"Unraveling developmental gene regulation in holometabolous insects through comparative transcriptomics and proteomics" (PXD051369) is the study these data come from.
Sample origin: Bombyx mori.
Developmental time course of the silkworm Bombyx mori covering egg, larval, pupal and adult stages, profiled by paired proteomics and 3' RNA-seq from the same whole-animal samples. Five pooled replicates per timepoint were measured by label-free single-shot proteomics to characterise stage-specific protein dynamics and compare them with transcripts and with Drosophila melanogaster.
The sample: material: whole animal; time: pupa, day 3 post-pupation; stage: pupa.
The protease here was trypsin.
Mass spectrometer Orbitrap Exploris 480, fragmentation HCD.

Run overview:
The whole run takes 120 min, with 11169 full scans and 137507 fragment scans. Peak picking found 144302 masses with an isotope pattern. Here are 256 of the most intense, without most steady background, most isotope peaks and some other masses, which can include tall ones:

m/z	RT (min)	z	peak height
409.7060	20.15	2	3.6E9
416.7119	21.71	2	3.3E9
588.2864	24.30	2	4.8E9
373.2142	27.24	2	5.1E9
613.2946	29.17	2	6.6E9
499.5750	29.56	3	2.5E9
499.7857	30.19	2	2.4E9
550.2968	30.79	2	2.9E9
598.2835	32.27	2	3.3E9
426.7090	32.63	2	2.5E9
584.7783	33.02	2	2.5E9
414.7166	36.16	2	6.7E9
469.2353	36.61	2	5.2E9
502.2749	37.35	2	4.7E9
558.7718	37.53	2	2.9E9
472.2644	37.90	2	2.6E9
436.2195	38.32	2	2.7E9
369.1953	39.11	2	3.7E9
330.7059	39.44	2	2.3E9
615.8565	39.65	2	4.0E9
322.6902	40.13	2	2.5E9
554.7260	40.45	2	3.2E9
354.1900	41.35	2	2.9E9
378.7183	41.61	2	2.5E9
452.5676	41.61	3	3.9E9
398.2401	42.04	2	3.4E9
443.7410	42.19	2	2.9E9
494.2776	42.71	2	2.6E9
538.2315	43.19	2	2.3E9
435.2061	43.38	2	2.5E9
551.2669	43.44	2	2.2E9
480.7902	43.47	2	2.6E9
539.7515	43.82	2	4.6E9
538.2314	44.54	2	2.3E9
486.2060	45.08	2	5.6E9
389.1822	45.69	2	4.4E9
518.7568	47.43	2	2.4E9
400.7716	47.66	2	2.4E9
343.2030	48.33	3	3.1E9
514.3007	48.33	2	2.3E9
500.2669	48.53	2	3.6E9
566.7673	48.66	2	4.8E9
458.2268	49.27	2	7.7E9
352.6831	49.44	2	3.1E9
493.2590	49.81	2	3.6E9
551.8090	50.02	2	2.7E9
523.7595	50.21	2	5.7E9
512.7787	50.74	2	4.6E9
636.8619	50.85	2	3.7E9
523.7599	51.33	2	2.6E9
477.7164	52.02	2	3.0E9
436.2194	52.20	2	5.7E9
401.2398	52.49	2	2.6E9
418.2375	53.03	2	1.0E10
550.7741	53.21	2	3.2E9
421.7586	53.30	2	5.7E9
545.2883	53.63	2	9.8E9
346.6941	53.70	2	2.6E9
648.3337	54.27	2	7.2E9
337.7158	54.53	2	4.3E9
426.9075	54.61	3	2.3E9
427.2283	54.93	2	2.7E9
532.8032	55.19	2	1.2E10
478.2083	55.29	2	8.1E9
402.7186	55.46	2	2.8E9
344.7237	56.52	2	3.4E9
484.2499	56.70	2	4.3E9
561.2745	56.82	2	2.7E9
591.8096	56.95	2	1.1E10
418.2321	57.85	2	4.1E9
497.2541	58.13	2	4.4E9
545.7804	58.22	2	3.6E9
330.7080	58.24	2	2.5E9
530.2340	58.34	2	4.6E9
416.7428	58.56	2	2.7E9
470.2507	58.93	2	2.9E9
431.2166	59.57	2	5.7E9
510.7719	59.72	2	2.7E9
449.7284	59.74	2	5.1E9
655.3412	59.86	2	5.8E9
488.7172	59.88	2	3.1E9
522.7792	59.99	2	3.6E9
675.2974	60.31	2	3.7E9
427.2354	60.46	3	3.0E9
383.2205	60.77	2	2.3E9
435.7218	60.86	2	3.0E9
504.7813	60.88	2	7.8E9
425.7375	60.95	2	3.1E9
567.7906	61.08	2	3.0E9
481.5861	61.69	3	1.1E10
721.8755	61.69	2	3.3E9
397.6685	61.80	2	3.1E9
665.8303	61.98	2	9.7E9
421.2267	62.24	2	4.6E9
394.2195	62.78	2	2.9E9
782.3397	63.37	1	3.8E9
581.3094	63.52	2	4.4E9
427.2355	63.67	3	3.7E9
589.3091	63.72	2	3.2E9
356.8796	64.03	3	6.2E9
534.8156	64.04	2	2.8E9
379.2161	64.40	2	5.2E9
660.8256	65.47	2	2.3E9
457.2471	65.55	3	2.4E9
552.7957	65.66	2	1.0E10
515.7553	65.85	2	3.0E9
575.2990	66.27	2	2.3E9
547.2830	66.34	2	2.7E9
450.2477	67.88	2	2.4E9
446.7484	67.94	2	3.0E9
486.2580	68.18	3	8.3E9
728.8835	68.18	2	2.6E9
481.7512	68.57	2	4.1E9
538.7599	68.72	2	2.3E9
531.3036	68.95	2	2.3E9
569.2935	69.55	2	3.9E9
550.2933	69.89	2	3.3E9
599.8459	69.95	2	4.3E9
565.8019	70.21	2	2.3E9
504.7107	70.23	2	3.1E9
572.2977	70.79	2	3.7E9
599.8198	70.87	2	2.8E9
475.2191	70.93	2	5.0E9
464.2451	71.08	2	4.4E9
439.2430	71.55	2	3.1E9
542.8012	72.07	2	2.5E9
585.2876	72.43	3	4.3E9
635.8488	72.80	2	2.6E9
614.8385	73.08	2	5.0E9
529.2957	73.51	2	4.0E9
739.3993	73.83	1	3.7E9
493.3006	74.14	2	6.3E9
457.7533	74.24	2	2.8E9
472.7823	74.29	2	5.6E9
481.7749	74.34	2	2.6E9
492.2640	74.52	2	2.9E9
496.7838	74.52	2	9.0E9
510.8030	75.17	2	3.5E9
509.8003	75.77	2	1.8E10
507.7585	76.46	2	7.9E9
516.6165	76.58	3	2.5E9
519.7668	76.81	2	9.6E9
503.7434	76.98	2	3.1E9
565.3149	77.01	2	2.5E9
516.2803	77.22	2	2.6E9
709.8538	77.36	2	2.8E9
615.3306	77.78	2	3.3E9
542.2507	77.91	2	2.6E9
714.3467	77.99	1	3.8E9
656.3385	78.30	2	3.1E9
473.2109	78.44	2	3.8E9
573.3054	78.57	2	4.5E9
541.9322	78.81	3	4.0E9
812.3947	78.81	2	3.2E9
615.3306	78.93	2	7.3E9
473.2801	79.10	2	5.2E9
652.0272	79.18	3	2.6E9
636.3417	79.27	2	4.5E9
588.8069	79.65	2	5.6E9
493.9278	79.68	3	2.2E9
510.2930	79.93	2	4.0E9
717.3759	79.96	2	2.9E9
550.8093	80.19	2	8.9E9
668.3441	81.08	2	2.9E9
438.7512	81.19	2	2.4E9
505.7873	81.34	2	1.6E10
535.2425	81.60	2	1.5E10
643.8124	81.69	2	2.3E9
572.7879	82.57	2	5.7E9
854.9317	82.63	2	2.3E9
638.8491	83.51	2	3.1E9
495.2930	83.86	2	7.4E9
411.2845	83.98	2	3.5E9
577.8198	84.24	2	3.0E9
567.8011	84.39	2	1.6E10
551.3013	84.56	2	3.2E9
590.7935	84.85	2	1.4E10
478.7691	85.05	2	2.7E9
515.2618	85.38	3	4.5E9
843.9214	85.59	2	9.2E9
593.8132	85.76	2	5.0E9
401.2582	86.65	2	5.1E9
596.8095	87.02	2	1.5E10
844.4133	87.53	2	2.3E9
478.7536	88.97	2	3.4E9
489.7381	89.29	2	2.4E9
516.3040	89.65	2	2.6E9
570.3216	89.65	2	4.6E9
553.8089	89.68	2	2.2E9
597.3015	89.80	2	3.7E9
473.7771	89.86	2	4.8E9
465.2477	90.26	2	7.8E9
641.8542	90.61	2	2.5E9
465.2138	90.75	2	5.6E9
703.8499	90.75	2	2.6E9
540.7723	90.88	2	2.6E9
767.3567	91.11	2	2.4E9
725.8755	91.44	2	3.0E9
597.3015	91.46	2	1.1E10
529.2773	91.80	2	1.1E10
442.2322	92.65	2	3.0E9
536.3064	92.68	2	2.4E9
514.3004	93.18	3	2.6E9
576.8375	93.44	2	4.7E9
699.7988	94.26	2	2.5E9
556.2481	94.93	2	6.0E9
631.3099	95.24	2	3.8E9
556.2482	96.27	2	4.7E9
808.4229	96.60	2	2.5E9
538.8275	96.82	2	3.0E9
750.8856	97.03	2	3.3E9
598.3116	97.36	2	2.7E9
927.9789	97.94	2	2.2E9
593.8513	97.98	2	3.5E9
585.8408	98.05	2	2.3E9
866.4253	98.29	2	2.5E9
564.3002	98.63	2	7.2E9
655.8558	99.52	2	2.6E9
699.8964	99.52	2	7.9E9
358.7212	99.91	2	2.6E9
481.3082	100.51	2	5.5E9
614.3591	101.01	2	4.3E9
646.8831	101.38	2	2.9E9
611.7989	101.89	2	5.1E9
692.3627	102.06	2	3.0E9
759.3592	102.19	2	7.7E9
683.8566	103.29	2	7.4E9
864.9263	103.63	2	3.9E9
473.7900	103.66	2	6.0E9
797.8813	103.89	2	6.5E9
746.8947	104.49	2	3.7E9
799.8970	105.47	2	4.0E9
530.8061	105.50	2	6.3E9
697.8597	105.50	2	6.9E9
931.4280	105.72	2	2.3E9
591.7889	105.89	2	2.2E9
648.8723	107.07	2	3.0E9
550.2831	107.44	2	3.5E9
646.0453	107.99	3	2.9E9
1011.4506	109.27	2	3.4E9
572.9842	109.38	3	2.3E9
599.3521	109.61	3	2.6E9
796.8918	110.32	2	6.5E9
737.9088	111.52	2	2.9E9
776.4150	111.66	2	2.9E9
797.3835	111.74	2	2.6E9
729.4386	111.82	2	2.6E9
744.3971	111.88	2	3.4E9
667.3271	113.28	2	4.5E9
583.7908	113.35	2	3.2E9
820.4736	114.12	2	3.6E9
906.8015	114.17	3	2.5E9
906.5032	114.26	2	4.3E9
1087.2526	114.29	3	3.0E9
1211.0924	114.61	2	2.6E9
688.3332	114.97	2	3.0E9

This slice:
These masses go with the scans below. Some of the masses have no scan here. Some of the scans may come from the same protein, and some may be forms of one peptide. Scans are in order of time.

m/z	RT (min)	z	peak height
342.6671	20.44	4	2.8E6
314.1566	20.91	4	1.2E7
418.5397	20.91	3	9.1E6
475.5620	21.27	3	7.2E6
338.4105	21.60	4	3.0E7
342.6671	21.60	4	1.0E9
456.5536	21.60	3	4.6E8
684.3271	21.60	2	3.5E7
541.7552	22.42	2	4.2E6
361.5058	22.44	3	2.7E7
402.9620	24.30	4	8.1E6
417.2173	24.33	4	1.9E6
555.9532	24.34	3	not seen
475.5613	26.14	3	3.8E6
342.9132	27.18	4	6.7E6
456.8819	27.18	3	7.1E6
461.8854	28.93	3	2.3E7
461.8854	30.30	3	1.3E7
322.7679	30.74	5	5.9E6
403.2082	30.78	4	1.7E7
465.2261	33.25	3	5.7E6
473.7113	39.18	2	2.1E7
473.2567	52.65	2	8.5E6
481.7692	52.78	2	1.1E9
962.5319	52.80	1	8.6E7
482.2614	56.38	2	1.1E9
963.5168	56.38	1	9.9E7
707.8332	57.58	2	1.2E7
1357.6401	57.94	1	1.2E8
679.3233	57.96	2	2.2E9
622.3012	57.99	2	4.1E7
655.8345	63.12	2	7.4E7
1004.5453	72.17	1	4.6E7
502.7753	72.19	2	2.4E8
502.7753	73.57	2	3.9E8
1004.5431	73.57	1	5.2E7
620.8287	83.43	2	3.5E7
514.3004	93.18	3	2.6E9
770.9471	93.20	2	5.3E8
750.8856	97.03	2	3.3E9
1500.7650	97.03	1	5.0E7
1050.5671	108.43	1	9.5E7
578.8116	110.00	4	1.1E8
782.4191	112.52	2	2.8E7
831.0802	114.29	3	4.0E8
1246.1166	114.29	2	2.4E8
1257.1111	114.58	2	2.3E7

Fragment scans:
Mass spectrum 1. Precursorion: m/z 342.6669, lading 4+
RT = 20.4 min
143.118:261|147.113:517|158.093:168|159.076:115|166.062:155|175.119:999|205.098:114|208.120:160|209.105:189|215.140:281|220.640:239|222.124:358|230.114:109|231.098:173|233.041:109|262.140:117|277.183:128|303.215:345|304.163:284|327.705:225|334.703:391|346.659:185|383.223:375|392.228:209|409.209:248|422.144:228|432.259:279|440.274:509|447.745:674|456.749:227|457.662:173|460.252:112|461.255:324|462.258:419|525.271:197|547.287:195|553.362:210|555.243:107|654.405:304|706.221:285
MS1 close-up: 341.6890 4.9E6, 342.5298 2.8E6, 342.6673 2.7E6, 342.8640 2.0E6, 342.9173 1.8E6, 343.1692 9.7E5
Ion assignments: 175.119 (y1), 304.163 (y2), 432.259 (y3), 547.287 (y4), 208.120 (y3-NH3++), 158.093 (a2)
Top candidate: NAHVHFDDKER
Confidence: 0.90
Protein: Apolipophorins (A0A8R2AHC4)

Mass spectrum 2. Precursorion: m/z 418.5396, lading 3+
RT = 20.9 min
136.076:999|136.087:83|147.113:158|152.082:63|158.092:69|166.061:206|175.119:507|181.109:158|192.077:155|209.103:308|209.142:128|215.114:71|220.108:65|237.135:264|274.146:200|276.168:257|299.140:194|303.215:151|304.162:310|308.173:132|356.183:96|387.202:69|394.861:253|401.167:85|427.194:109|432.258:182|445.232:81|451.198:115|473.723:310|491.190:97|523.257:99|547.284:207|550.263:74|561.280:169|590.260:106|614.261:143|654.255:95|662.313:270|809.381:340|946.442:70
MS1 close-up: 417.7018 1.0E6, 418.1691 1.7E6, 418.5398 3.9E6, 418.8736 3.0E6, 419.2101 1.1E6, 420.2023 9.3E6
Relative to scan 1, this peptide measures about 114.04 Da lighter. Shared peaks include scan 1's y1, y2, y3 and y4.
Ion assignments: 175.119 (y1), 304.162 (y2), 432.258 (y3), 547.284 (y4), 274.146 (y4++), 662.313 (y5), 809.381 (y6), 946.442 (y7), 473.723 (y7++), 523.257 (y8++), 394.861 (y9+++), 209.103 (b2), 308.173 (b3), 445.232 (b4), 158.092 (y1-NH3), 181.109 (a2), 209.142 (internal HV-CO), 237.135 (internal HV)
Top candidate: AHVHFDDKER
Confidence: 0.99
Protein: Apolipophorins (A0A8R2AHC4)

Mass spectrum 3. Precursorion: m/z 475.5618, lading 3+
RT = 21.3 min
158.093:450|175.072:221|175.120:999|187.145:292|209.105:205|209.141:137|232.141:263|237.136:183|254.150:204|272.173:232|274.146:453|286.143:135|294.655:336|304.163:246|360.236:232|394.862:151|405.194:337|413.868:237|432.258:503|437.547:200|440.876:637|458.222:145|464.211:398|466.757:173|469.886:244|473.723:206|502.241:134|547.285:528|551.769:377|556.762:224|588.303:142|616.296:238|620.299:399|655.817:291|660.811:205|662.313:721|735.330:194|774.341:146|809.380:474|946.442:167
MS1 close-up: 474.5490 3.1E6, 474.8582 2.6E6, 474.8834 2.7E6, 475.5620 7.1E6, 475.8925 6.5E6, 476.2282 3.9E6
Ion assignments: 175.120 (y1), 304.163 (y2), 432.258 (y3), 547.285 (y4), 274.146 (y4++), 662.313 (y5), 809.380 (y6), 405.194 (y6++), 946.442 (y7), 473.723 (y7++), 620.299 (y9++), 413.868 (y9+++), 655.817 (y10++), 437.547 (y10+++), 616.296 (b5), 158.093 (a2), 588.303 (a5), 469.886 (precursor-NH3+++), 209.141 (internal VH-CO), 237.136 (internal VH)
Top candidate: NAH(+57.02)VHFDDKER
Confidence: 0.40
Competing matches: NAHVH(+57.02)FDDKER, probability 0.15
Protein: Apolipophorins (A0A8R2AHC4), if the peptide is right

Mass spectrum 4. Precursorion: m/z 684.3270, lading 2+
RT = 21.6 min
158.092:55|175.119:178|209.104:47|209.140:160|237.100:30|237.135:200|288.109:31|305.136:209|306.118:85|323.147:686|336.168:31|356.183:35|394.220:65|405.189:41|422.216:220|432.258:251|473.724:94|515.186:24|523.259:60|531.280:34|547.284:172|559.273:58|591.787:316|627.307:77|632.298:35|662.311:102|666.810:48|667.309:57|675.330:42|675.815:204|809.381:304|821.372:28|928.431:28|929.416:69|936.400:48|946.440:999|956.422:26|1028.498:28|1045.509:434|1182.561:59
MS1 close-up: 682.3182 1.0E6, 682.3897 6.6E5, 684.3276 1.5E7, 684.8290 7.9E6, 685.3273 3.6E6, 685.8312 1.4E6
Same neutral mass as scan 1, in a different charge state. The peaks in common include scan 1's y1, y3 and y4.
Ion assignments: 175.119 (y1), 432.258 (y3), 547.284 (y4), 662.311 (y5), 809.381 (y6), 946.440 (y7), 473.724 (y7++), 1045.509 (y8), 523.259 (y8++), 1182.561 (y9), 591.787 (y9++), 627.307 (y10++), 323.147 (b3), 422.216 (b4), 559.273 (b5), 821.372 (b7), 936.400 (b8), 928.431 (y7-H2O), 929.416 (y7-NH3), 305.136 (b3-H2O), 306.118 (b3-NH3), 158.092 (a2), 394.220 (a4), 531.280 (a5), 675.815 (precursor-NH3++), 209.104 (internal AH), 209.140 (internal HV-CO), 237.135 (internal HV), 515.186 (internal HFDD)
Top candidate: NAHVHFDDKER
Confidence: 0.99
Protein: Apolipophorins (A0A8R2AHC4)

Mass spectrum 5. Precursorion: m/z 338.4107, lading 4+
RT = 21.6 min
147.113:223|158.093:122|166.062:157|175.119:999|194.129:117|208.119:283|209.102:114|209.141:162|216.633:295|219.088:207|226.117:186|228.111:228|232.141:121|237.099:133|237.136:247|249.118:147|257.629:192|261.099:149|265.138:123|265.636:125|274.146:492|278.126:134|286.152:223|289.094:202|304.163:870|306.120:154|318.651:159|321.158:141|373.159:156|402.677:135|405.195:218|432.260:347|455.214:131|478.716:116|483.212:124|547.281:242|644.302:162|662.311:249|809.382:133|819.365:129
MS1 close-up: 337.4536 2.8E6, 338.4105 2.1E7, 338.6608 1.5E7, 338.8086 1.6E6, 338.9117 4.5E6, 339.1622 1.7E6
Relative to scan 1, this peptide measures about 17.02 Da lighter. Shared peaks include scan 1's y1, y2, y3 and y4.
Ion assignments: 175.119 (y1), 304.163 (y2), 432.260 (y3), 216.633 (y3++), 547.281 (y4), 274.146 (y4++), 662.311 (y5), 809.382 (y6), 306.120 (b3), 405.195 (b4), 402.677 (b7++), 158.093 (y1-NH3), 286.152 (y2-H2O), 208.119 (y3-NH3++), 265.138 (y4-H2O++), 265.636 (y4-NH3++), 644.302 (y5-H2O), 289.094 (b3-NH3), 278.126 (a3), 209.102 (internal AH), 209.141 (internal HV-CO), 237.136 (internal HV)
Top candidate: N(-17.03)AHVHFDDKER
Confidence: 0.70
Protein: Apolipophorins (A0A8R2AHC4), if the peptide is right

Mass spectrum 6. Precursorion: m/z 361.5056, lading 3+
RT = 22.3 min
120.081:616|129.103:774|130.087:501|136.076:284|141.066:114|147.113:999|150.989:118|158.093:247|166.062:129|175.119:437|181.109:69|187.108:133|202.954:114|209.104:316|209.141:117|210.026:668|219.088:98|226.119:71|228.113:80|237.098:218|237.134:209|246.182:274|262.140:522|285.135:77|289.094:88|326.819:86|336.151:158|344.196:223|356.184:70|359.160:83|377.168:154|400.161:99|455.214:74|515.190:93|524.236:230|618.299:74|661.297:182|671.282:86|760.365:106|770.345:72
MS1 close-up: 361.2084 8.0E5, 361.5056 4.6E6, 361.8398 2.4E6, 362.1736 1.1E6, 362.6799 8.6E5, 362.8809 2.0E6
Relative to scan 4, the neutral mass is about 285.14 Da lighter. Moved by the same mass: that scan's y3 to 147.113 (y1 here), y4 to 262.140 (y2 here), y5 to 377.168 (y3 here), y6 to 524.236 (y4 here), y7 to 661.297 (y5 here).
Ion assignments: 147.113 (y1), 262.140 (y2), 377.168 (y3), 524.236 (y4), 661.297 (y5), 760.365 (y6), 129.103 (y1-H2O), 130.087 (y1-NH3), 359.160 (y3-H2O), 158.093 (a2), 181.109 (internal AH-CO), 209.104 (internal AH), 209.141 (internal HV-CO), 237.134 (internal HV), 285.135 (internal HF), 400.161 (internal HFD), 515.190 (internal HFDD), 120.081 (imm(F))
Top candidate: NAHVHFDDK
Confidence: 0.99
Protein: Apolipophorins (A0A8R2AHC4)

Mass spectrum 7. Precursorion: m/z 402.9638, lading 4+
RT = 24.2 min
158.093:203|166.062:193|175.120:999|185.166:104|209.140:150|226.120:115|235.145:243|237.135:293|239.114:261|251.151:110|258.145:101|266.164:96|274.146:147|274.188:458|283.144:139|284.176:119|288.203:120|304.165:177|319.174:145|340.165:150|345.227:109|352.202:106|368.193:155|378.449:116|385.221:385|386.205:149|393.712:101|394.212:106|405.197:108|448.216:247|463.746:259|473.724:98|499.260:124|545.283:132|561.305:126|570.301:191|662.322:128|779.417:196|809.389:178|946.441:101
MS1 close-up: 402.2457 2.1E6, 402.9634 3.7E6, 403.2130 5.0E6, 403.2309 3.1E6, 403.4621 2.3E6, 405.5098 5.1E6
Compared with scan 4, this peptide measures about 241.19 Da heavier. Shared peaks include scan 4's y1, y5, y6, y7 and y7++.
Ion assignments: 175.120 (y1), 304.165 (y2), 274.146 (y4++), 662.322 (y5), 809.389 (y6), 405.197 (y6++), 946.441 (y7), 473.724 (y7++), 499.260 (y12+++), 158.093 (y1-NH3)
Top candidate: LKNAHVHFDDKER
Confidence: 0.99
Protein: Apolipophorins (A0A8R2AHC4)

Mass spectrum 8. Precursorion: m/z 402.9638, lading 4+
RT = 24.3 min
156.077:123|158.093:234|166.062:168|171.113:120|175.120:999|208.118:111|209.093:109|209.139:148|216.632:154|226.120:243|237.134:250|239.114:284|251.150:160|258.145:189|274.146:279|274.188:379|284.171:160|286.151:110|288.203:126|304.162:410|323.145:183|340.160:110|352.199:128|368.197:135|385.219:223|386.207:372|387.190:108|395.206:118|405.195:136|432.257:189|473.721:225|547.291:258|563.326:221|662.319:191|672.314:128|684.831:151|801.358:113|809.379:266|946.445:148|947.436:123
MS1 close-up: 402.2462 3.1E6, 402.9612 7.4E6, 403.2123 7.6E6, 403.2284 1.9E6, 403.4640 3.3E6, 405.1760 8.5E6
Same precursor as scan 7 and at about the same time. The peaks in common include scan 7's y1, y2, y4++, y5, y6, y6++, y7 and y7++.
Ion assignments: 175.120 (y1), 304.162 (y2), 432.257 (y3), 216.632 (y3++), 547.291 (y4), 274.146 (y4++), 662.319 (y5), 809.379 (y6), 405.195 (y6++), 946.445 (y7), 473.721 (y7++), 158.093 (y1-NH3), 286.151 (y2-H2O), 208.118 (y3-NH3++), 323.145 (y5-NH3++), 209.139 (internal HV-CO), 237.134 (internal HV), 258.145 (internal KE)
Top candidate: LKNAHVHFDDKER
Confidence: 0.99
Protein: Apolipophorins (A0A8R2AHC4)

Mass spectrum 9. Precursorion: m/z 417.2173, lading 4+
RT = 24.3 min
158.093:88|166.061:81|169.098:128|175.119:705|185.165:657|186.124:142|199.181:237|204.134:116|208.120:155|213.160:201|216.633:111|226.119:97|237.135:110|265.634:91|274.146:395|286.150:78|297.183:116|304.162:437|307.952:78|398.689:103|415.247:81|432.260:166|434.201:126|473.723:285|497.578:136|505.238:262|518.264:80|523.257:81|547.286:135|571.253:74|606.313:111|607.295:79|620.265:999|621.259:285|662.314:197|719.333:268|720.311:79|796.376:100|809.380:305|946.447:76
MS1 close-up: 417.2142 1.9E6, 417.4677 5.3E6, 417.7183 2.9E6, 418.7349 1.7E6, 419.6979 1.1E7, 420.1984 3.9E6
Ion assignments: 175.119 (y1), 304.162 (y2), 432.260 (y3), 216.633 (y3++), 547.286 (y4), 274.146 (y4++), 662.314 (y5), 809.380 (y6), 946.447 (y7), 473.723 (y7++), 523.257 (y8++), 158.093 (y1-NH3), 286.150 (y2-H2O), 208.120 (y3-NH3++), 265.634 (y4-NH3++), 237.135 (internal HV)
Top candidate: (+57.02)-LKNAHVHFDDKER
Confidence: 0.45
Competing matches: LK(+57.02)NAHVHFDDKER, probability 0.15; LKNAH(+57.02)VHFDDKER, probability 0.10
Protein: Apolipophorins (A0A8R2AHC4), if the peptide is right

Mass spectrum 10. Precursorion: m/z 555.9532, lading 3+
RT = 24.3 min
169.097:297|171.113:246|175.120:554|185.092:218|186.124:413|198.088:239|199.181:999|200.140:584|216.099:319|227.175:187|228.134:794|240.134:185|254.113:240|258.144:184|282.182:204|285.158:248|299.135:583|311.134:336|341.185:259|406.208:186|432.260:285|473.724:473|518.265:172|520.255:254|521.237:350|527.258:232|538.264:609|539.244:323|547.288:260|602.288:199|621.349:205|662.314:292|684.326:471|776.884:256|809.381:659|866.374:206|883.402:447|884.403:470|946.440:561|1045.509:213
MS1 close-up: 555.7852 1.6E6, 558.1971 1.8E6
Against scan 7, this peptide measures about 57.01 Da heavier. The peaks in common include scan 7's y1, y5, y6, y7 and y7++.
Ion assignments: 175.120 (y1), 432.260 (y3), 547.288 (y4), 662.314 (y5), 809.381 (y6), 946.440 (y7), 473.724 (y7++), 1045.509 (y8), 684.326 (y11++), 776.884 (y12++), 621.349 (b5), 282.182 (b2-NH3)
Top candidate: LK(+57.02)NAHVHFDDKER
Confidence: 0.85
Protein: Apolipophorins (A0A8R2AHC4)

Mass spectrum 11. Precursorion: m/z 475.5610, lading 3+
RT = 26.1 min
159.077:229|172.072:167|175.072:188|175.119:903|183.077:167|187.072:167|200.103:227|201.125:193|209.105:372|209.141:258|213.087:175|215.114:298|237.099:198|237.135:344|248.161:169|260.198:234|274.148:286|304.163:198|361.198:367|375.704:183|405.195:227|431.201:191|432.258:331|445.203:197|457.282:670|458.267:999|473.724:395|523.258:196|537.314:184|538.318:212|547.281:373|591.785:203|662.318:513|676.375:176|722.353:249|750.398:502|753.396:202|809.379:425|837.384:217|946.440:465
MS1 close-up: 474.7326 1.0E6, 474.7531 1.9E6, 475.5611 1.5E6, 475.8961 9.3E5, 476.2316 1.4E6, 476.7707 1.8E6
Compared with scan 4, this peptide measures about 57.02 Da heavier. Recurring here: that scan's y3, y4, y5, y6, y7, y7++, y8++ and y9++.
Ion assignments: 175.119 (y1), 304.163 (y2), 432.258 (y3), 547.281 (y4), 274.148 (y4++), 662.318 (y5), 809.379 (y6), 405.195 (y6++), 946.440 (y7), 473.724 (y7++), 523.258 (y8++), 591.785 (y9++), 172.072 (b1), 215.114 (a2), 209.105 (internal AH), 209.141 (internal HV-CO), 237.135 (internal HV)
Top candidate: (+57.02)-NAHVHFDDKER
Confidence: 0.80
Protein: Apolipophorins (A0A8R2AHC4), if the peptide is right

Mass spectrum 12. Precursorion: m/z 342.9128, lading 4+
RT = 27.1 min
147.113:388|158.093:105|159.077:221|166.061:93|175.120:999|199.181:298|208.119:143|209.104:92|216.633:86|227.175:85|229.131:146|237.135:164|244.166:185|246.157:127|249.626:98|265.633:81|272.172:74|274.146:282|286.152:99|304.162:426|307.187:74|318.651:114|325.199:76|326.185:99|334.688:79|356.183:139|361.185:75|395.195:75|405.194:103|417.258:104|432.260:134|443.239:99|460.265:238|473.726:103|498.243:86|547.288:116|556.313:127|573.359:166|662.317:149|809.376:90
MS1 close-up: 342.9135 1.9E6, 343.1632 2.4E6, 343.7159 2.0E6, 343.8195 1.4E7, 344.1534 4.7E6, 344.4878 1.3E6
Compared with scan 4, the neutral mass is about 0.98 Da heavier. The peaks in common include that scan's y1, y3, y4, y5, y6 and y7++.
Ion assignments: 175.120 (y1), 304.162 (y2), 432.260 (y3), 216.633 (y3++), 547.288 (y4), 274.146 (y4++), 662.317 (y5), 809.376 (y6), 405.194 (y6++), 473.726 (y7++), 158.093 (y1-NH3), 286.152 (y2-H2O), 208.119 (y3-NH3++), 265.633 (y4-NH3++), 159.077 (a2), 209.104 (internal AH), 237.135 (internal HV)
Top candidate: N(+0.98)AHVHFDDKER
Confidence: 0.90
Protein: Apolipophorins (A0A8R2AHC4)

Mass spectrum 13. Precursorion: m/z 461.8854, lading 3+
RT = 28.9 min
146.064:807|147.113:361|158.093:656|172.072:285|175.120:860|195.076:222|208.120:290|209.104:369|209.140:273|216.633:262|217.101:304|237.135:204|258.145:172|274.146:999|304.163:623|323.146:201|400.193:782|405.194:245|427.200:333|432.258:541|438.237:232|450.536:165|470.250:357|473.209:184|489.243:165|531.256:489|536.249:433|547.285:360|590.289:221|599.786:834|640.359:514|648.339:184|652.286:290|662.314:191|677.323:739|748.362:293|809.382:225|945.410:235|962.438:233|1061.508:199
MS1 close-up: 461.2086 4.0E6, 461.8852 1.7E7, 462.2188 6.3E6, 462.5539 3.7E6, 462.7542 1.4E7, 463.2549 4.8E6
Relative to scan 4, this peptide measures about 15.99 Da heavier. Recurring here: scan 4's b3, y1, y3, y4, y5 and y6. Moved by the same mass, divided by the ion's charge: scan 4's y7 to 962.438, y8 to 1061.508, y8++ to 531.256, y9++ to 599.786.
Ion assignments: 175.120 (y1), 304.163 (y2), 432.258 (y3), 216.633 (y3++), 547.285 (y4), 274.146 (y4++), 662.314 (y5), 809.382 (y6), 405.194 (y6++), 962.438 (y7), 1061.508 (y8), 531.256 (y8++), 599.786 (y9++), 400.193 (y9+++), 323.146 (b3), 208.120 (y3-NH3++), 945.410 (y7-NH3), 473.209 (y7-NH3++), 158.093 (a2), 209.104 (internal AH), 209.140 (internal HV-CO), 237.135 (internal HV), 258.145 (internal KE)
Top candidate: NAHVH(+15.99)FDDKER
Confidence: 0.90
Protein: Apolipophorins (A0A8R2AHC4)

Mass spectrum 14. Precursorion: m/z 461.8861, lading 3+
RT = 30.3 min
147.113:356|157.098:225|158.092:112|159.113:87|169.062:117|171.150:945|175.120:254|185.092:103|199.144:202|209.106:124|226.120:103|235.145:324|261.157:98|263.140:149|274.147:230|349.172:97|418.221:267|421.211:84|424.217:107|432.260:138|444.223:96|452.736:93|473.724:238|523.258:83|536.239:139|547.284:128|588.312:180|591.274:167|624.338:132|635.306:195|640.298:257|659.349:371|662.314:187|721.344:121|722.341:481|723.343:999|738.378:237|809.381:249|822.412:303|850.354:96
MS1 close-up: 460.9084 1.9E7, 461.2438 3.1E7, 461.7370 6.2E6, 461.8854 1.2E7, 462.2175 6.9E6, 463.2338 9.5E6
The same precursor as scan 13. A modification may sit on another residue here, which would move the fragments between the two sites. Recurring here: scan 13's y1, y3, y4, y4++, y5 and y6.
Ion assignments: 175.120 (y1), 432.260 (y3), 547.284 (y4), 274.147 (y4++), 662.314 (y5), 809.381 (y6), 473.724 (y7++), 523.258 (y8++), 349.172 (y8+++), 635.306 (y10++), 722.341 (b6), 591.274 (y9-NH3++), 169.062 (b2-NH3), 158.092 (a2)
Top candidate: NAH(+15.99)VHFDDKER
Confidence: 0.75
Protein: Apolipophorins (A0A8R2AHC4), if the peptide is right

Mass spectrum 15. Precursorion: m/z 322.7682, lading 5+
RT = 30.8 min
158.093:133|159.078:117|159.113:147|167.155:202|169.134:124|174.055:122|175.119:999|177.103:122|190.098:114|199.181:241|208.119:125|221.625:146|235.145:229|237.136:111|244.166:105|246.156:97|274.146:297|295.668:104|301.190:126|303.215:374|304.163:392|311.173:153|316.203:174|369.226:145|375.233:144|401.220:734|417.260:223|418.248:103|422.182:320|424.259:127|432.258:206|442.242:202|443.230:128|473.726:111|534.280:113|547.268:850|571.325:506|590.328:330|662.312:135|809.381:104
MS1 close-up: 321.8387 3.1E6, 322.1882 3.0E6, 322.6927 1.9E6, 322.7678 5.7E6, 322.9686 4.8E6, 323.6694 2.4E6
Compared with scan 7, the neutral mass is about 0.98 Da heavier. Recurring here: scan 7's y1, y2, y4++, y5, y6 and y7++.
Ion assignments: 175.119 (y1), 304.163 (y2), 432.258 (y3), 274.146 (y4++), 662.312 (y5), 809.381 (y6), 473.726 (y7++), 401.220 (b7++), 158.093 (y1-NH3), 208.119 (y3-NH3++)
Top candidate: LKN(+0.98)AHVHFDDKER
Confidence: 0.85
Protein: Apolipophorins (A0A8R2AHC4)

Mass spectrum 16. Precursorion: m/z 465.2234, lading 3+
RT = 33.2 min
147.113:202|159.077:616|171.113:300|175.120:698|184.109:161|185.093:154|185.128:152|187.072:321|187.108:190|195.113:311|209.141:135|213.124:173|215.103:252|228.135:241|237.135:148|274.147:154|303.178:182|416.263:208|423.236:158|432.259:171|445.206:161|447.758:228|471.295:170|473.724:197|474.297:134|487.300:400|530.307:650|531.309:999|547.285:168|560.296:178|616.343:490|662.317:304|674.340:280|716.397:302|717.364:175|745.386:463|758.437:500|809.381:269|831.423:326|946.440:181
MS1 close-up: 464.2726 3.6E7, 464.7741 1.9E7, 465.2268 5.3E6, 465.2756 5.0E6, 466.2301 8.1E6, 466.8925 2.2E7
Ion assignments: 175.120 (y1), 432.259 (y3), 547.285 (y4), 274.147 (y4++), 662.317 (y5), 809.381 (y6), 946.440 (y7), 473.724 (y7++), 184.109 (a2)
Top candidate: (+26.02)-NAHVHFDDKER
Confidence: 0.45
Protein: Apolipophorins (A0A8R2AHC4), if the peptide is right

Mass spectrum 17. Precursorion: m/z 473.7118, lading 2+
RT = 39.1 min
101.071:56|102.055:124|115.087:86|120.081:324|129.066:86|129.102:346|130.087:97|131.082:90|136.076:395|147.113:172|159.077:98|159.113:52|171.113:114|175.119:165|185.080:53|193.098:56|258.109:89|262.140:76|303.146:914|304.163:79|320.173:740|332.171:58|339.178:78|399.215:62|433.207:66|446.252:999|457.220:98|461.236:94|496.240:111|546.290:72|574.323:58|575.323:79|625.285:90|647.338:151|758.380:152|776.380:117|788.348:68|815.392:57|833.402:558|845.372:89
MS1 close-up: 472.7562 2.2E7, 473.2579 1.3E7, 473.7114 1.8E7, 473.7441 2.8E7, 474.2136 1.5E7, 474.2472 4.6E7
Ion assignments: 147.113 (y1), 262.140 (y2), 496.240 (y4), 625.285 (y5), 788.348 (y6), 845.372 (y7), 159.077 (b2), 129.102 (y1-H2O), 130.087 (y1-NH3), 131.082 (a2), 102.055 (imm(E)), 120.081 (imm(F)), 136.076 (imm(Y))
Top candidate: TGYESFDK
Confidence: 0.99
Protein: Apolipophorins (A0A8R2AHC4)

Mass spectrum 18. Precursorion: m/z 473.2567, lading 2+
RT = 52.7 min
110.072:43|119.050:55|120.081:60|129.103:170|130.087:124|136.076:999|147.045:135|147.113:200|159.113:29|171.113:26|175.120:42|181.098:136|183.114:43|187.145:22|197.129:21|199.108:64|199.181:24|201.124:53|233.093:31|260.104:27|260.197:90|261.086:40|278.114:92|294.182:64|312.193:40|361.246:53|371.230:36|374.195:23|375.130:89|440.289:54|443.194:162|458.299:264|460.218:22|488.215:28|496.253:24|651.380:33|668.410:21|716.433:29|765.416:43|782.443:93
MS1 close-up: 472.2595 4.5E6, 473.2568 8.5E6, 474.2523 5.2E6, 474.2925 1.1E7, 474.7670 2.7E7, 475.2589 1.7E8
Ion assignments: 147.113 (y1), 260.197 (y2), 361.246 (y3), 458.299 (y4), 782.443 (y7), 278.114 (b2), 375.130 (b3), 488.215 (b4), 129.103 (y1-H2O), 130.087 (y1-NH3), 440.289 (y4-H2O), 765.416 (y7-NH3), 260.104 (b2-H2O), 261.086 (b2-NH3), 460.218 (a4), 171.113 (internal PT-CO), 181.098 (internal PT-H2O), 199.108 (internal PT), 294.182 (internal IPT-H2O), 312.193 (internal IPT), 136.076 (imm(Y))
Top candidate: YNN(-17.03)IPTIK
Confidence: 0.75
Protein: Apolipophorins (A0A8R2AHC4), if the peptide is right

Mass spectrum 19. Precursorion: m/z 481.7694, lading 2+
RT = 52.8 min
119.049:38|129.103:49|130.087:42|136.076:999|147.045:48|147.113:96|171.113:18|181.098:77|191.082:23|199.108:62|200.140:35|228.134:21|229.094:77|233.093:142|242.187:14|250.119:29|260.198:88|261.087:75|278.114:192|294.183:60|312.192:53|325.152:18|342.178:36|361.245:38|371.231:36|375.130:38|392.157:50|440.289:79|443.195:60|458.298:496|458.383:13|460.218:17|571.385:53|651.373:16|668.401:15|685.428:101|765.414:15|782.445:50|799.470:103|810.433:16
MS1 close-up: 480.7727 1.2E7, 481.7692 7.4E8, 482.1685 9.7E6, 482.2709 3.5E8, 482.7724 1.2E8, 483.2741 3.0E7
Ion assignments: 147.113 (y1), 260.198 (y2), 361.245 (y3), 458.298 (y4), 571.385 (y5), 685.428 (y6), 799.470 (y7), 278.114 (b2), 392.157 (b3), 129.103 (y1-H2O), 130.087 (y1-NH3), 242.187 (y2-H2O), 440.289 (y4-H2O), 668.401 (y6-NH3), 782.445 (y7-NH3), 261.087 (b2-NH3), 375.130 (b3-NH3), 250.119 (a2), 171.113 (internal PT-CO), 181.098 (internal PT-H2O), 199.108 (internal PT), 200.140 (internal NI-CO), 228.134 (internal NI), 229.094 (internal NN), 294.183 (internal IPT-H2O), 312.192 (internal IPT), 342.178 (internal NNI), 136.076 (imm(Y))
Top candidate: YNNIPTIK
Confidence: 0.99
Protein: Apolipophorins (A0A8R2AHC4)

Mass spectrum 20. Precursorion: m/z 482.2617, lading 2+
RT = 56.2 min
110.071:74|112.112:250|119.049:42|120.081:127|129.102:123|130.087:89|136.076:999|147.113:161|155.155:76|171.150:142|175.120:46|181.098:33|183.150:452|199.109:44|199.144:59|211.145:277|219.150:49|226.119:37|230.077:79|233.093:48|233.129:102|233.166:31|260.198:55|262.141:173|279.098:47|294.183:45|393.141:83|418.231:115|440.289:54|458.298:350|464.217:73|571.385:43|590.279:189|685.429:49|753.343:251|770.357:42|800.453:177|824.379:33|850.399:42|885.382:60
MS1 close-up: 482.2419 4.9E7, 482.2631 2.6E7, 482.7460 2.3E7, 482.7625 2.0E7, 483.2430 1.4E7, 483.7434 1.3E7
Relative to scan 19, this peptide measures about 0.98 Da heavier. The peaks in common include that scan's y1, y2, y4, y5 and y6. Moved by the same mass: scan 19's b2 to 279.098, b3 to 393.141, y7 to 800.453.
Ion assignments: 147.113 (y1), 260.198 (y2), 458.298 (y4), 571.385 (y5), 685.429 (y6), 800.453 (y7), 279.098 (b2), 393.141 (b3), 129.102 (y1-H2O), 130.087 (y1-NH3), 440.289 (y4-H2O), 181.098 (internal PT-H2O), 183.150 (internal IP-CO), 199.109 (internal PT), 211.145 (internal IP), 230.077 (internal N(+0.98)N), 136.076 (imm(Y))
Top candidate: YN(+0.98)NIPTIK
Confidence: 0.99
Protein: Apolipophorins (A0A8R2AHC4)

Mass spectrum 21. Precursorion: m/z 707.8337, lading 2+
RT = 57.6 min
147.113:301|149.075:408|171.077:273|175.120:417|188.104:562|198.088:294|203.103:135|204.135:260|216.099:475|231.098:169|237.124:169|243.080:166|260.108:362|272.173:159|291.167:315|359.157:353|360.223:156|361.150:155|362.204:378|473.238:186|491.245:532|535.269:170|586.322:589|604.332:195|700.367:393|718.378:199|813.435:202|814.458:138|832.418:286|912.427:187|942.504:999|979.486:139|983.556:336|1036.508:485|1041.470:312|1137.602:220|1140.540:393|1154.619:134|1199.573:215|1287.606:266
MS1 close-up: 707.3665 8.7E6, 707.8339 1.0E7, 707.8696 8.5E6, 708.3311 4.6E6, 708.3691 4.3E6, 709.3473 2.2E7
Ion assignments: none
Top candidate: unassigned

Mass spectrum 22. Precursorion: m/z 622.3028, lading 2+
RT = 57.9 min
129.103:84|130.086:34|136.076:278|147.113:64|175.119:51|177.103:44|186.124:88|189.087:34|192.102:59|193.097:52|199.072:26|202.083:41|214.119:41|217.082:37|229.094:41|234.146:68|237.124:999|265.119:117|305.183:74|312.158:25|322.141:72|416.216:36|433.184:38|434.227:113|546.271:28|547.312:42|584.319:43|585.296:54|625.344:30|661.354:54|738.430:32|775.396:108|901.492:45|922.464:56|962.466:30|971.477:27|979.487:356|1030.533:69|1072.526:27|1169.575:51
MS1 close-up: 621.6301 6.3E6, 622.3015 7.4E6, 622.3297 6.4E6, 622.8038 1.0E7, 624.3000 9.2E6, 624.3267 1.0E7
Ion assignments: 147.113 (y1), 234.146 (y2), 305.183 (y3), 434.227 (y4), 547.312 (y5), 661.354 (y6), 775.396 (y7), 922.464 (y8), 979.487 (y9), 265.119 (b2), 322.141 (b3), 129.103 (y1-H2O), 130.086 (y1-NH3), 416.216 (y4-H2O), 962.466 (y9-NH3), 237.124 (a2), 229.094 (internal NN), 433.184 (internal GFNN), 136.076 (imm(Y))
Top candidate: TYGFNNIEASK
Confidence: 0.99
Protein: Apolipophorins (A0A8R2AHC4)

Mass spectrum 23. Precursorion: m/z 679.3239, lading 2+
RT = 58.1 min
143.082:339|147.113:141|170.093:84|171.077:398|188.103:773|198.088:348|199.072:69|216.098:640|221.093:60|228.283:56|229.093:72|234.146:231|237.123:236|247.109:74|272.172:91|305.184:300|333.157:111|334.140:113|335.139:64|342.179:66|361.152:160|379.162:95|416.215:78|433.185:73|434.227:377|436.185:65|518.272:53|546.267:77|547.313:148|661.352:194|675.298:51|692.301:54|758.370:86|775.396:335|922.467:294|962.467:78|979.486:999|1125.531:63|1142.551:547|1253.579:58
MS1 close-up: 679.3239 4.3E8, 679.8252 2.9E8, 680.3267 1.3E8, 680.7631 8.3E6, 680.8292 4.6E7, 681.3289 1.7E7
Relative to scan 22, the neutral mass is about 114.04 Da heavier. The two peak together, so the shorter may have broken off the longer in the ion source. The peaks in common include that scan's y2, y3, y4, y5, y6, y7, y8 and y9. Shifted by that mass: that scan's b2 to 379.162 (b3 here), b3 to 436.185 (b4 here).
Ion assignments: 147.113 (y1), 234.146 (y2), 305.184 (y3), 434.227 (y4), 547.313 (y5), 661.352 (y6), 775.396 (y7), 922.467 (y8), 979.486 (y9), 1142.551 (y10), 216.098 (b2), 379.162 (b3), 436.185 (b4), 416.215 (y4-H2O), 758.370 (y7-NH3), 962.467 (y9-NH3), 1125.531 (y10-NH3), 198.088 (b2-H2O), 199.072 (b2-NH3), 361.152 (b3-H2O), 188.103 (a2), 221.093 (internal YG), 229.093 (internal NN), 342.179 (internal NNI), 433.185 (internal GFNN)
Top candidate: NTYGFNNIEASK
Confidence: 0.99
Protein: Apolipophorins (A0A8R2AHC4)

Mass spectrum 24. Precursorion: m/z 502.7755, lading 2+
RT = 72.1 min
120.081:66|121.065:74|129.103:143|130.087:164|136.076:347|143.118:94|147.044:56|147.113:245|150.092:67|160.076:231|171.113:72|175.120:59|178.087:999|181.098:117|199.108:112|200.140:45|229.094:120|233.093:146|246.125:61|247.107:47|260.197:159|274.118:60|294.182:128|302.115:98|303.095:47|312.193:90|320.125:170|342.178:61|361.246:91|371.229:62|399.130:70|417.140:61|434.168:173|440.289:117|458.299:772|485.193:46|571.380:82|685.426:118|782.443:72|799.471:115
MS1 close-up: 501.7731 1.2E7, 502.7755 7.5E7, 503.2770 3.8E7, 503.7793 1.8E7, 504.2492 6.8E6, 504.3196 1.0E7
Relative to scan 19, the neutral mass is about 42.01 Da heavier. Recurring here: scan 19's y1, y2, y3, y4, y5, y6 and y7. Moved by the same mass: scan 19's b2 to 320.125, b3 to 434.168.
Ion assignments: 147.113 (y1), 260.197 (y2), 361.246 (y3), 458.299 (y4), 571.380 (y5), 685.426 (y6), 799.471 (y7), 320.125 (b2), 434.168 (b3), 129.103 (y1-H2O), 130.087 (y1-NH3), 440.289 (y4-H2O), 782.443 (y7-NH3), 302.115 (b2-H2O), 303.095 (b2-NH3), 417.140 (b3-NH3), 178.087 (a1), 171.113 (internal PT-CO), 181.098 (internal PT-H2O), 199.108 (internal PT), 229.094 (internal NN), 294.182 (internal IPT-H2O), 312.193 (internal IPT), 342.178 (internal NNI), 136.076 (imm(Y))
Top candidate: (+42.01)-YNNIPTIK
Confidence: 0.85
Protein: Apolipophorins (A0A8R2AHC4)

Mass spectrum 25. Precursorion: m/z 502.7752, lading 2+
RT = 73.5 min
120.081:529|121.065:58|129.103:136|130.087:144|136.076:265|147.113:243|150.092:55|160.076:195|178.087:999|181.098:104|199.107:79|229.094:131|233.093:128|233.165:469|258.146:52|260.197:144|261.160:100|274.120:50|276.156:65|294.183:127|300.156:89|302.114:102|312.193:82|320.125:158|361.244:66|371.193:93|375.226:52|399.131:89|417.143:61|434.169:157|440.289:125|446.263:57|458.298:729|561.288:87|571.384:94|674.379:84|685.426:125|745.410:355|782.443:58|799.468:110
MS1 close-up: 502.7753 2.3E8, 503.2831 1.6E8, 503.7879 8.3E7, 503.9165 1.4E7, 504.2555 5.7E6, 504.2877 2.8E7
The same precursor as scan 24. Shared peaks include that scan's b3, y1, y2, y3, y4, y5, y6 and y7.
Ion assignments: 147.113 (y1), 260.197 (y2), 361.244 (y3), 458.298 (y4), 571.384 (y5), 685.426 (y6), 799.468 (y7), 320.125 (b2), 434.169 (b3), 129.103 (y1-H2O), 130.087 (y1-NH3), 440.289 (y4-H2O), 782.443 (y7-NH3), 302.114 (b2-H2O), 417.143 (b3-NH3), 178.087 (a1), 181.098 (internal PT-H2O), 199.107 (internal PT), 229.094 (internal NN), 294.183 (internal IPT-H2O), 312.193 (internal IPT), 136.076 (imm(Y))
Top candidate: (+42.01)-YNNIPTIK
Confidence: 0.85
Protein: Apolipophorins (A0A8R2AHC4)

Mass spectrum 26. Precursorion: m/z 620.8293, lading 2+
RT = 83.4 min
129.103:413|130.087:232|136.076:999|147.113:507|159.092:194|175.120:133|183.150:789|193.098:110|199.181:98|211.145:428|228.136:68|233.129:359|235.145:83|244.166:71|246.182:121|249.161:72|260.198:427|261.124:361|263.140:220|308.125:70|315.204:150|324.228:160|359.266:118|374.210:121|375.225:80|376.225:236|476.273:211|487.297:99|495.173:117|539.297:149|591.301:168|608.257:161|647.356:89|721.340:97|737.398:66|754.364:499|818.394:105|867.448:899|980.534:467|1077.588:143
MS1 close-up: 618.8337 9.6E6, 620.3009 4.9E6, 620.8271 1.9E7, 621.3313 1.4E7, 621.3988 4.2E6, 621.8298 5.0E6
Ion assignments: 147.113 (y1), 260.198 (y2), 375.225 (y3), 476.273 (y4), 591.301 (y5), 754.364 (y6), 867.448 (y7), 980.534 (y8), 1077.588 (y9), 539.297 (y9++), 261.124 (b2), 374.210 (b3), 487.297 (b4), 129.103 (y1-H2O), 130.087 (y1-NH3), 233.129 (a2), 183.150 (internal PI-CO), 211.145 (internal PI), 324.228 (internal PIL), 495.173 (internal YDTD), 136.076 (imm(Y))
Top candidate: YPILYDTDLK
Confidence: 0.99
Protein: Apolipophorins (A0A8R2AHC4)

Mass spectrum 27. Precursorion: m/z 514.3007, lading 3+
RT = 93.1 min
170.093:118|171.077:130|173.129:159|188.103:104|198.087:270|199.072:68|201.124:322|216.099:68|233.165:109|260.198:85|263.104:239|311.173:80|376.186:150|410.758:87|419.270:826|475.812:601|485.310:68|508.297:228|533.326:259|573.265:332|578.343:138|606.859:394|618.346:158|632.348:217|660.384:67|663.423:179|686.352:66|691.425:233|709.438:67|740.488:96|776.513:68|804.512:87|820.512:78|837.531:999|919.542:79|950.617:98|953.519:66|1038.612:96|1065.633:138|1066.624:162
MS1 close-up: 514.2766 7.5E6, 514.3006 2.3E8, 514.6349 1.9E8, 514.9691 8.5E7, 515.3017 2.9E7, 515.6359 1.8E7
Ion assignments: 260.198 (y2), 485.310 (y5), 837.531 (y8), 419.270 (y8++), 950.617 (y9), 475.812 (y9++), 533.326 (y10++), 606.859 (y11++), 216.099 (b2), 820.512 (y8-NH3), 410.758 (y8-NH3++), 198.087 (b2-H2O), 199.072 (b2-NH3), 311.173 (b3-H2O), 573.265 (b5-H2O), 686.352 (b6-H2O), 632.348 (b12-H2O++), 188.103 (a2), 508.297 (precursor-H2O+++), 173.129 (internal SL-CO), 201.124 (internal SL), 263.104 (internal FD), 376.186 (internal LFD), 578.343 (internal PVRPGA)
Top candidate: QSLFDLPVRPGAIK
Confidence: 0.99
Protein: Apolipophorins (A0A8R2AHC4)

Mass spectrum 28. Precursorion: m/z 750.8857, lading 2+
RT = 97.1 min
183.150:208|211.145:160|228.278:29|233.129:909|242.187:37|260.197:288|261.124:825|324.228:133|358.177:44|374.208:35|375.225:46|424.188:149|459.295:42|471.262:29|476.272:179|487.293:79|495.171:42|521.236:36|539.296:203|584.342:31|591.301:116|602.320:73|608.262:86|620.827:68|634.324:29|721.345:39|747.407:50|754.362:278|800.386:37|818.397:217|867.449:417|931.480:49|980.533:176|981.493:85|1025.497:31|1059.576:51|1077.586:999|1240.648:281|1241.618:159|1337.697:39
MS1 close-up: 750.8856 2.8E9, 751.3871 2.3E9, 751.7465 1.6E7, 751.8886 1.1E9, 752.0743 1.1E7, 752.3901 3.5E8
Compared with scan 26, this peptide measures about 260.11 Da heavier. Recurring here: that scan's y3, y4, y5, y6, y7, y8, y9 and y9++. Shifted by that mass: scan 26's b3 to 634.324 (b5 here), b4 to 747.407 (b6 here).
Ion assignments: 260.197 (y2), 375.225 (y3), 476.272 (y4), 591.301 (y5), 754.362 (y6), 867.449 (y7), 980.533 (y8), 1077.586 (y9), 539.296 (y9++), 1240.648 (y10), 620.827 (y10++), 1337.697 (y11), 261.124 (b2), 424.188 (b3), 521.236 (b4), 634.324 (b5), 747.407 (b6), 1025.497 (b8), 242.187 (y2-H2O), 1059.576 (y9-H2O), 233.129 (a2), 183.150 (internal PI-CO), 211.145 (internal PI), 324.228 (internal PIL), 358.177 (internal PYP), 374.208 (internal YPI), 471.262 (internal PYPI), 487.293 (internal YPIL), 495.171 (internal YDTD), 584.342 (internal PYPIL), 602.320 (internal PILYD)
Top candidate: YPYPILYDTDLK
Confidence: 0.99
Protein: Apolipophorins (A0A8R2AHC4)

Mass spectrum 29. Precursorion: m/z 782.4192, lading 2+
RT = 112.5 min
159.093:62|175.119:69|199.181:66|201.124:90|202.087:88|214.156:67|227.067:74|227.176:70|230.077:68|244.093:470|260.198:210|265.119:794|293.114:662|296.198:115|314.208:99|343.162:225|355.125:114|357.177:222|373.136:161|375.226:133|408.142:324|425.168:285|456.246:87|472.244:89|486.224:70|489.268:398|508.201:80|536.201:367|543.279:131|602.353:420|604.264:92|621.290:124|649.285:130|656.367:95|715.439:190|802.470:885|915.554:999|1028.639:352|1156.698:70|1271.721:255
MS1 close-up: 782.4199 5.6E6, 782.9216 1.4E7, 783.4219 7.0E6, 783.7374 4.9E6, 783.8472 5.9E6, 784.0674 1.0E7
Ion assignments: 260.198 (y2), 375.226 (y3), 489.268 (y4), 602.353 (y5), 715.439 (y6), 802.470 (y7), 915.554 (y8), 1028.639 (y9), 1156.698 (y10), 1271.721 (y11), 293.114 (b2), 408.142 (b3), 536.201 (b4), 649.285 (b5), 472.244 (y4-NH3), 265.119 (a2), 621.290 (a5), 199.181 (internal II-CO), 201.124 (internal IS), 227.176 (internal II), 230.077 (internal ND), 244.093 (internal DQ), 296.198 (internal IIS-H2O), 314.208 (internal IIS), 343.162 (internal IND), 355.125 (internal EDQ-H2O), 357.177 (internal DQI), 373.136 (internal EDQ), 456.246 (internal IIND), 486.224 (internal EDQI)
Top candidate: YEDQIISIINDLK
Confidence: 0.99
Protein: Apolipophorins (A0A8R2AHC4)

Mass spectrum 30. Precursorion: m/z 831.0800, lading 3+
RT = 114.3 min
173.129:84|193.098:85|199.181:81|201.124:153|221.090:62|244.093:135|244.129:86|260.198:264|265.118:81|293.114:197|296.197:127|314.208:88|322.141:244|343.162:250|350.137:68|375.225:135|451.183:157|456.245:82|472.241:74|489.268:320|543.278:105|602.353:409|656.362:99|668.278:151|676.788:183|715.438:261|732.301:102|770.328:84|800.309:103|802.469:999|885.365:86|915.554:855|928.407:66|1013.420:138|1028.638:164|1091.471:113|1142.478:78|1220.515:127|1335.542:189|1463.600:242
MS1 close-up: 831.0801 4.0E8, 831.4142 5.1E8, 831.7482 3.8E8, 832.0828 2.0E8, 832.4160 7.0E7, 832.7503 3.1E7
Against scan 29, this peptide measures about 927.39 Da heavier. The peaks in common include scan 29's y2, y3, y4, y5, y6, y7, y8 and y9. Shifted by that mass: that scan's b2 to 1220.515 (b10 here), b3 to 1335.542 (b11 here), b4 to 1463.600 (b12 here).
Ion assignments: 260.198 (y2), 375.225 (y3), 489.268 (y4), 602.353 (y5), 715.438 (y6), 802.469 (y7), 915.554 (y8), 1028.638 (y9), 322.141 (b3), 451.183 (b4), 800.309 (b7), 928.407 (b8), 1091.471 (b9), 1220.515 (b10), 1335.542 (b11), 668.278 (b11++), 1463.600 (b12), 732.301 (b12++), 472.241 (y4-NH3), 173.129 (internal IS-CO), 201.124 (internal IS), 244.093 (internal DQ), 244.129 (internal DK), 265.118 (internal YE-CO), 293.114 (internal YE), 296.197 (internal IIS-H2O), 314.208 (internal IIS), 343.162 (internal IND), 350.137 (internal GYE), 456.245 (internal IIND)
Top candidate: TGYESFDKYEDQIISIINDLK
Confidence: 0.99
Protein: Apolipophorins (A0A8R2AHC4)

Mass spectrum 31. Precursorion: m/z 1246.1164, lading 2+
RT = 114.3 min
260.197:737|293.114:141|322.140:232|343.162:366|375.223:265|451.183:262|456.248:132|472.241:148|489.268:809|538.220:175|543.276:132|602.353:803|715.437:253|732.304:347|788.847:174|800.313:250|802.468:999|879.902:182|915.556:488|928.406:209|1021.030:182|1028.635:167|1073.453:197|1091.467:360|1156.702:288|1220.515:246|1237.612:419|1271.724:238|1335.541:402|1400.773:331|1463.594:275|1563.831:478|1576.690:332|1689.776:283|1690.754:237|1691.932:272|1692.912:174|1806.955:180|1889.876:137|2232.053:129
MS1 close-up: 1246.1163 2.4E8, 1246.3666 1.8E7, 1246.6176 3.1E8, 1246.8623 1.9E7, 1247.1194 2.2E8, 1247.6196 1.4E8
The same neutral mass as scan 30, in a different charge state and at about the same time. Recurring here: that scan's y2, y3, y4, y5, y6, y7, y8 and y9.
Ion assignments: 260.197 (y2), 375.223 (y3), 489.268 (y4), 602.353 (y5), 715.437 (y6), 802.468 (y7), 915.556 (y8), 1028.635 (y9), 1156.702 (y10), 1271.724 (y11), 1400.773 (y12), 1563.831 (y13), 1691.932 (y14), 1806.955 (y15), 1021.030 (y17++), 322.140 (b3), 451.183 (b4), 538.220 (b5), 800.313 (b7), 928.406 (b8), 1091.467 (b9), 1220.515 (b10), 1335.541 (b11), 1463.594 (b12), 732.304 (b12++), 1576.690 (b13), 788.847 (b13++), 1689.776 (b14), 1889.876 (b16), 2232.053 (b19), 472.241 (y4-NH3), 1073.453 (b9-H2O), 879.902 (b15-H2O++), 1237.612 (precursor-NH3++), 293.114 (internal YE), 343.162 (internal IND), 456.248 (internal IIND)
Top candidate: TGYESFDKYEDQIISIINDLK
Confidence: 0.99
Protein: Apolipophorins (A0A8R2AHC4)

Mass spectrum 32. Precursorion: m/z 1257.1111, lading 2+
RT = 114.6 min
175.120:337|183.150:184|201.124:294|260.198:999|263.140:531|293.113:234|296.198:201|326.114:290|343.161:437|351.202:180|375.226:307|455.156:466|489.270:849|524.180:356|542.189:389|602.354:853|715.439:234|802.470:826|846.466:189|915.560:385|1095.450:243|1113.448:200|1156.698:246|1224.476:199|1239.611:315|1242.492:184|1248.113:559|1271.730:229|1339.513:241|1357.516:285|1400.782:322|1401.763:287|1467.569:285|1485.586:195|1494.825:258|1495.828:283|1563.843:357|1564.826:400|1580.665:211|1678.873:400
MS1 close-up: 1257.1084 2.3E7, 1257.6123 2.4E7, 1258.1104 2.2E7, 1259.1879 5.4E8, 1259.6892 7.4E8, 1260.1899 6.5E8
Against scan 31, this peptide measures about 21.99 Da heavier. Shared peaks include scan 31's y5, y6, y7, y8, y10, y11, y12 and y13. Shifted by that mass: scan 31's b9 to 1113.448, b10 to 1242.492, b11 to 1357.516, b12 to 1485.586.
Ion assignments: 260.198 (y2), 375.226 (y3), 489.270 (y4), 602.354 (y5), 715.439 (y6), 802.470 (y7), 915.560 (y8), 1156.698 (y10), 1271.730 (y11), 1400.782 (y12), 1563.843 (y13), 846.466 (y14++), 1113.448 (b9), 1242.492 (b10), 1357.516 (b11), 1485.586 (b12), 455.156 (b4-H2O), 542.189 (b5-H2O), 1095.450 (b9-H2O), 1224.476 (b10-H2O), 1339.513 (b11-H2O), 1467.569 (b12-H2O), 1580.665 (b13-H2O), 1248.113 (precursor-H2O++), 201.124 (internal IS), 293.113 (internal YE), 343.161 (internal IND)
Top candidate: TGYESFDKYEDQIISIINDLK and a sodium ion in place of a proton (+21.982 Da), position not fixed by the fragments
Confidence: 0.90
Protein: Apolipophorins (A0A8R2AHC4)

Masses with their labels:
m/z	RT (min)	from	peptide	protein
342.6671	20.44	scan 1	NAHVHFDDKER	Apolipophorins (A0A8R2AHC4)
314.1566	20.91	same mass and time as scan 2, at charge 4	AHVHFDDKER	Apolipophorins (A0A8R2AHC4)
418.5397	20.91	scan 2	AHVHFDDKER	Apolipophorins (A0A8R2AHC4)
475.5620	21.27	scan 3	NAH(+57.02)VHFDDKER (only a guess)	Apolipophorins (A0A8R2AHC4), if the peptide is right
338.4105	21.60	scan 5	N(-17.03)AHVHFDDKER (uncertain)	Apolipophorins (A0A8R2AHC4), if the peptide is right
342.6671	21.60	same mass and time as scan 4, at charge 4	NAHVHFDDKER	Apolipophorins (A0A8R2AHC4)
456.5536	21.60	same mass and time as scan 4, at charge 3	NAHVHFDDKER	Apolipophorins (A0A8R2AHC4)
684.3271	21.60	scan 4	NAHVHFDDKER	Apolipophorins (A0A8R2AHC4)
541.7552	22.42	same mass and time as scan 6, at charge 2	NAHVHFDDK	Apolipophorins (A0A8R2AHC4)
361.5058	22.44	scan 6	NAHVHFDDK	Apolipophorins (A0A8R2AHC4)
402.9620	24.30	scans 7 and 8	LKNAHVHFDDKER	Apolipophorins (A0A8R2AHC4)
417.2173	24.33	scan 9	(+57.02)-LKNAHVHFDDKER (only a guess)	Apolipophorins (A0A8R2AHC4), if the peptide is right
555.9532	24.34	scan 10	LK(+57.02)NAHVHFDDKER	Apolipophorins (A0A8R2AHC4)
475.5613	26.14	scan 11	(+57.02)-NAHVHFDDKER (uncertain)	Apolipophorins (A0A8R2AHC4), if the peptide is right
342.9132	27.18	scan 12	N(+0.98)AHVHFDDKER	Apolipophorins (A0A8R2AHC4)
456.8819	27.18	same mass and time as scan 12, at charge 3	N(+0.98)AHVHFDDKER	Apolipophorins (A0A8R2AHC4)
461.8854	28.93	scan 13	NAHVH(+15.99)FDDKER	Apolipophorins (A0A8R2AHC4)
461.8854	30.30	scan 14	NAH(+15.99)VHFDDKER (uncertain)	Apolipophorins (A0A8R2AHC4), if the peptide is right
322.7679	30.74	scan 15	LKN(+0.98)AHVHFDDKER	Apolipophorins (A0A8R2AHC4)
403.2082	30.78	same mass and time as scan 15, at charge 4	LKN(+0.98)AHVHFDDKER	Apolipophorins (A0A8R2AHC4)
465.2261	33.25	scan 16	(+26.02)-NAHVHFDDKER (only a guess)	Apolipophorins (A0A8R2AHC4), if the peptide is right
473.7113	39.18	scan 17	TGYESFDK	Apolipophorins (A0A8R2AHC4)
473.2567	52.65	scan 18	YNN(-17.03)IPTIK (uncertain)	Apolipophorins (A0A8R2AHC4), if the peptide is right
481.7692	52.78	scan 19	YNNIPTIK	Apolipophorins (A0A8R2AHC4)
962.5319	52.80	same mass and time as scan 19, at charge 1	YNNIPTIK	Apolipophorins (A0A8R2AHC4)
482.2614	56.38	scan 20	YN(+0.98)NIPTIK	Apolipophorins (A0A8R2AHC4)
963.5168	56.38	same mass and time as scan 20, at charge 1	YN(+0.98)NIPTIK	Apolipophorins (A0A8R2AHC4)
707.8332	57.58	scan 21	unassigned	-
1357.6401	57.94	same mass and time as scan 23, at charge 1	NTYGFNNIEASK	Apolipophorins (A0A8R2AHC4)
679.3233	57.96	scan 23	NTYGFNNIEASK	Apolipophorins (A0A8R2AHC4)
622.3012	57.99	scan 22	TYGFNNIEASK	Apolipophorins (A0A8R2AHC4)
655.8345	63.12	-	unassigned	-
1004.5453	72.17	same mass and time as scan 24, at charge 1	(+42.01)-YNNIPTIK	Apolipophorins (A0A8R2AHC4)
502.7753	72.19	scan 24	(+42.01)-YNNIPTIK	Apolipophorins (A0A8R2AHC4)
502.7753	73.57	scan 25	(+42.01)-YNNIPTIK	Apolipophorins (A0A8R2AHC4)
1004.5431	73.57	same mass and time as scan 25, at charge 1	(+42.01)-YNNIPTIK	Apolipophorins (A0A8R2AHC4)
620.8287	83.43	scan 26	YPILYDTDLK	Apolipophorins (A0A8R2AHC4)
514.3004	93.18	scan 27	QSLFDLPVRPGAIK	Apolipophorins (A0A8R2AHC4)
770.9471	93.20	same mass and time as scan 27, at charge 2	QSLFDLPVRPGAIK	Apolipophorins (A0A8R2AHC4)
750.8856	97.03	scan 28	YPYPILYDTDLK	Apolipophorins (A0A8R2AHC4)
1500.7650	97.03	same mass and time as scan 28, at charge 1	YPYPILYDTDLK	Apolipophorins (A0A8R2AHC4)
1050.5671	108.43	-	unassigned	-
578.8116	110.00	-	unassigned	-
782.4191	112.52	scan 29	YEDQIISIINDLK	Apolipophorins (A0A8R2AHC4)
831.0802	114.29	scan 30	TGYESFDKYEDQIISIINDLK	Apolipophorins (A0A8R2AHC4)
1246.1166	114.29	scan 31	TGYESFDKYEDQIISIINDLK	Apolipophorins (A0A8R2AHC4)
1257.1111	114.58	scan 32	TGYESFDKYEDQIISIINDLK, carrying a sodium ion in place of a proton (+21.982 Da) at an undetermined site	Apolipophorins (A0A8R2AHC4)

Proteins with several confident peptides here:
- Scans 1, 2, 4, 6, 7, 8, 10, 12, 13, 15, 17, 19, 20, 22, 23, 24, 25, 26, 27, 28, 29, 30, 31 and 32: 13 peptides of Apolipophorins (A0A8R2AHC4). These scans cover residues 3072-3151 of its 3317 residues. Scans 3, 5, 9, 11, 14, 16 and 18 may belong here too.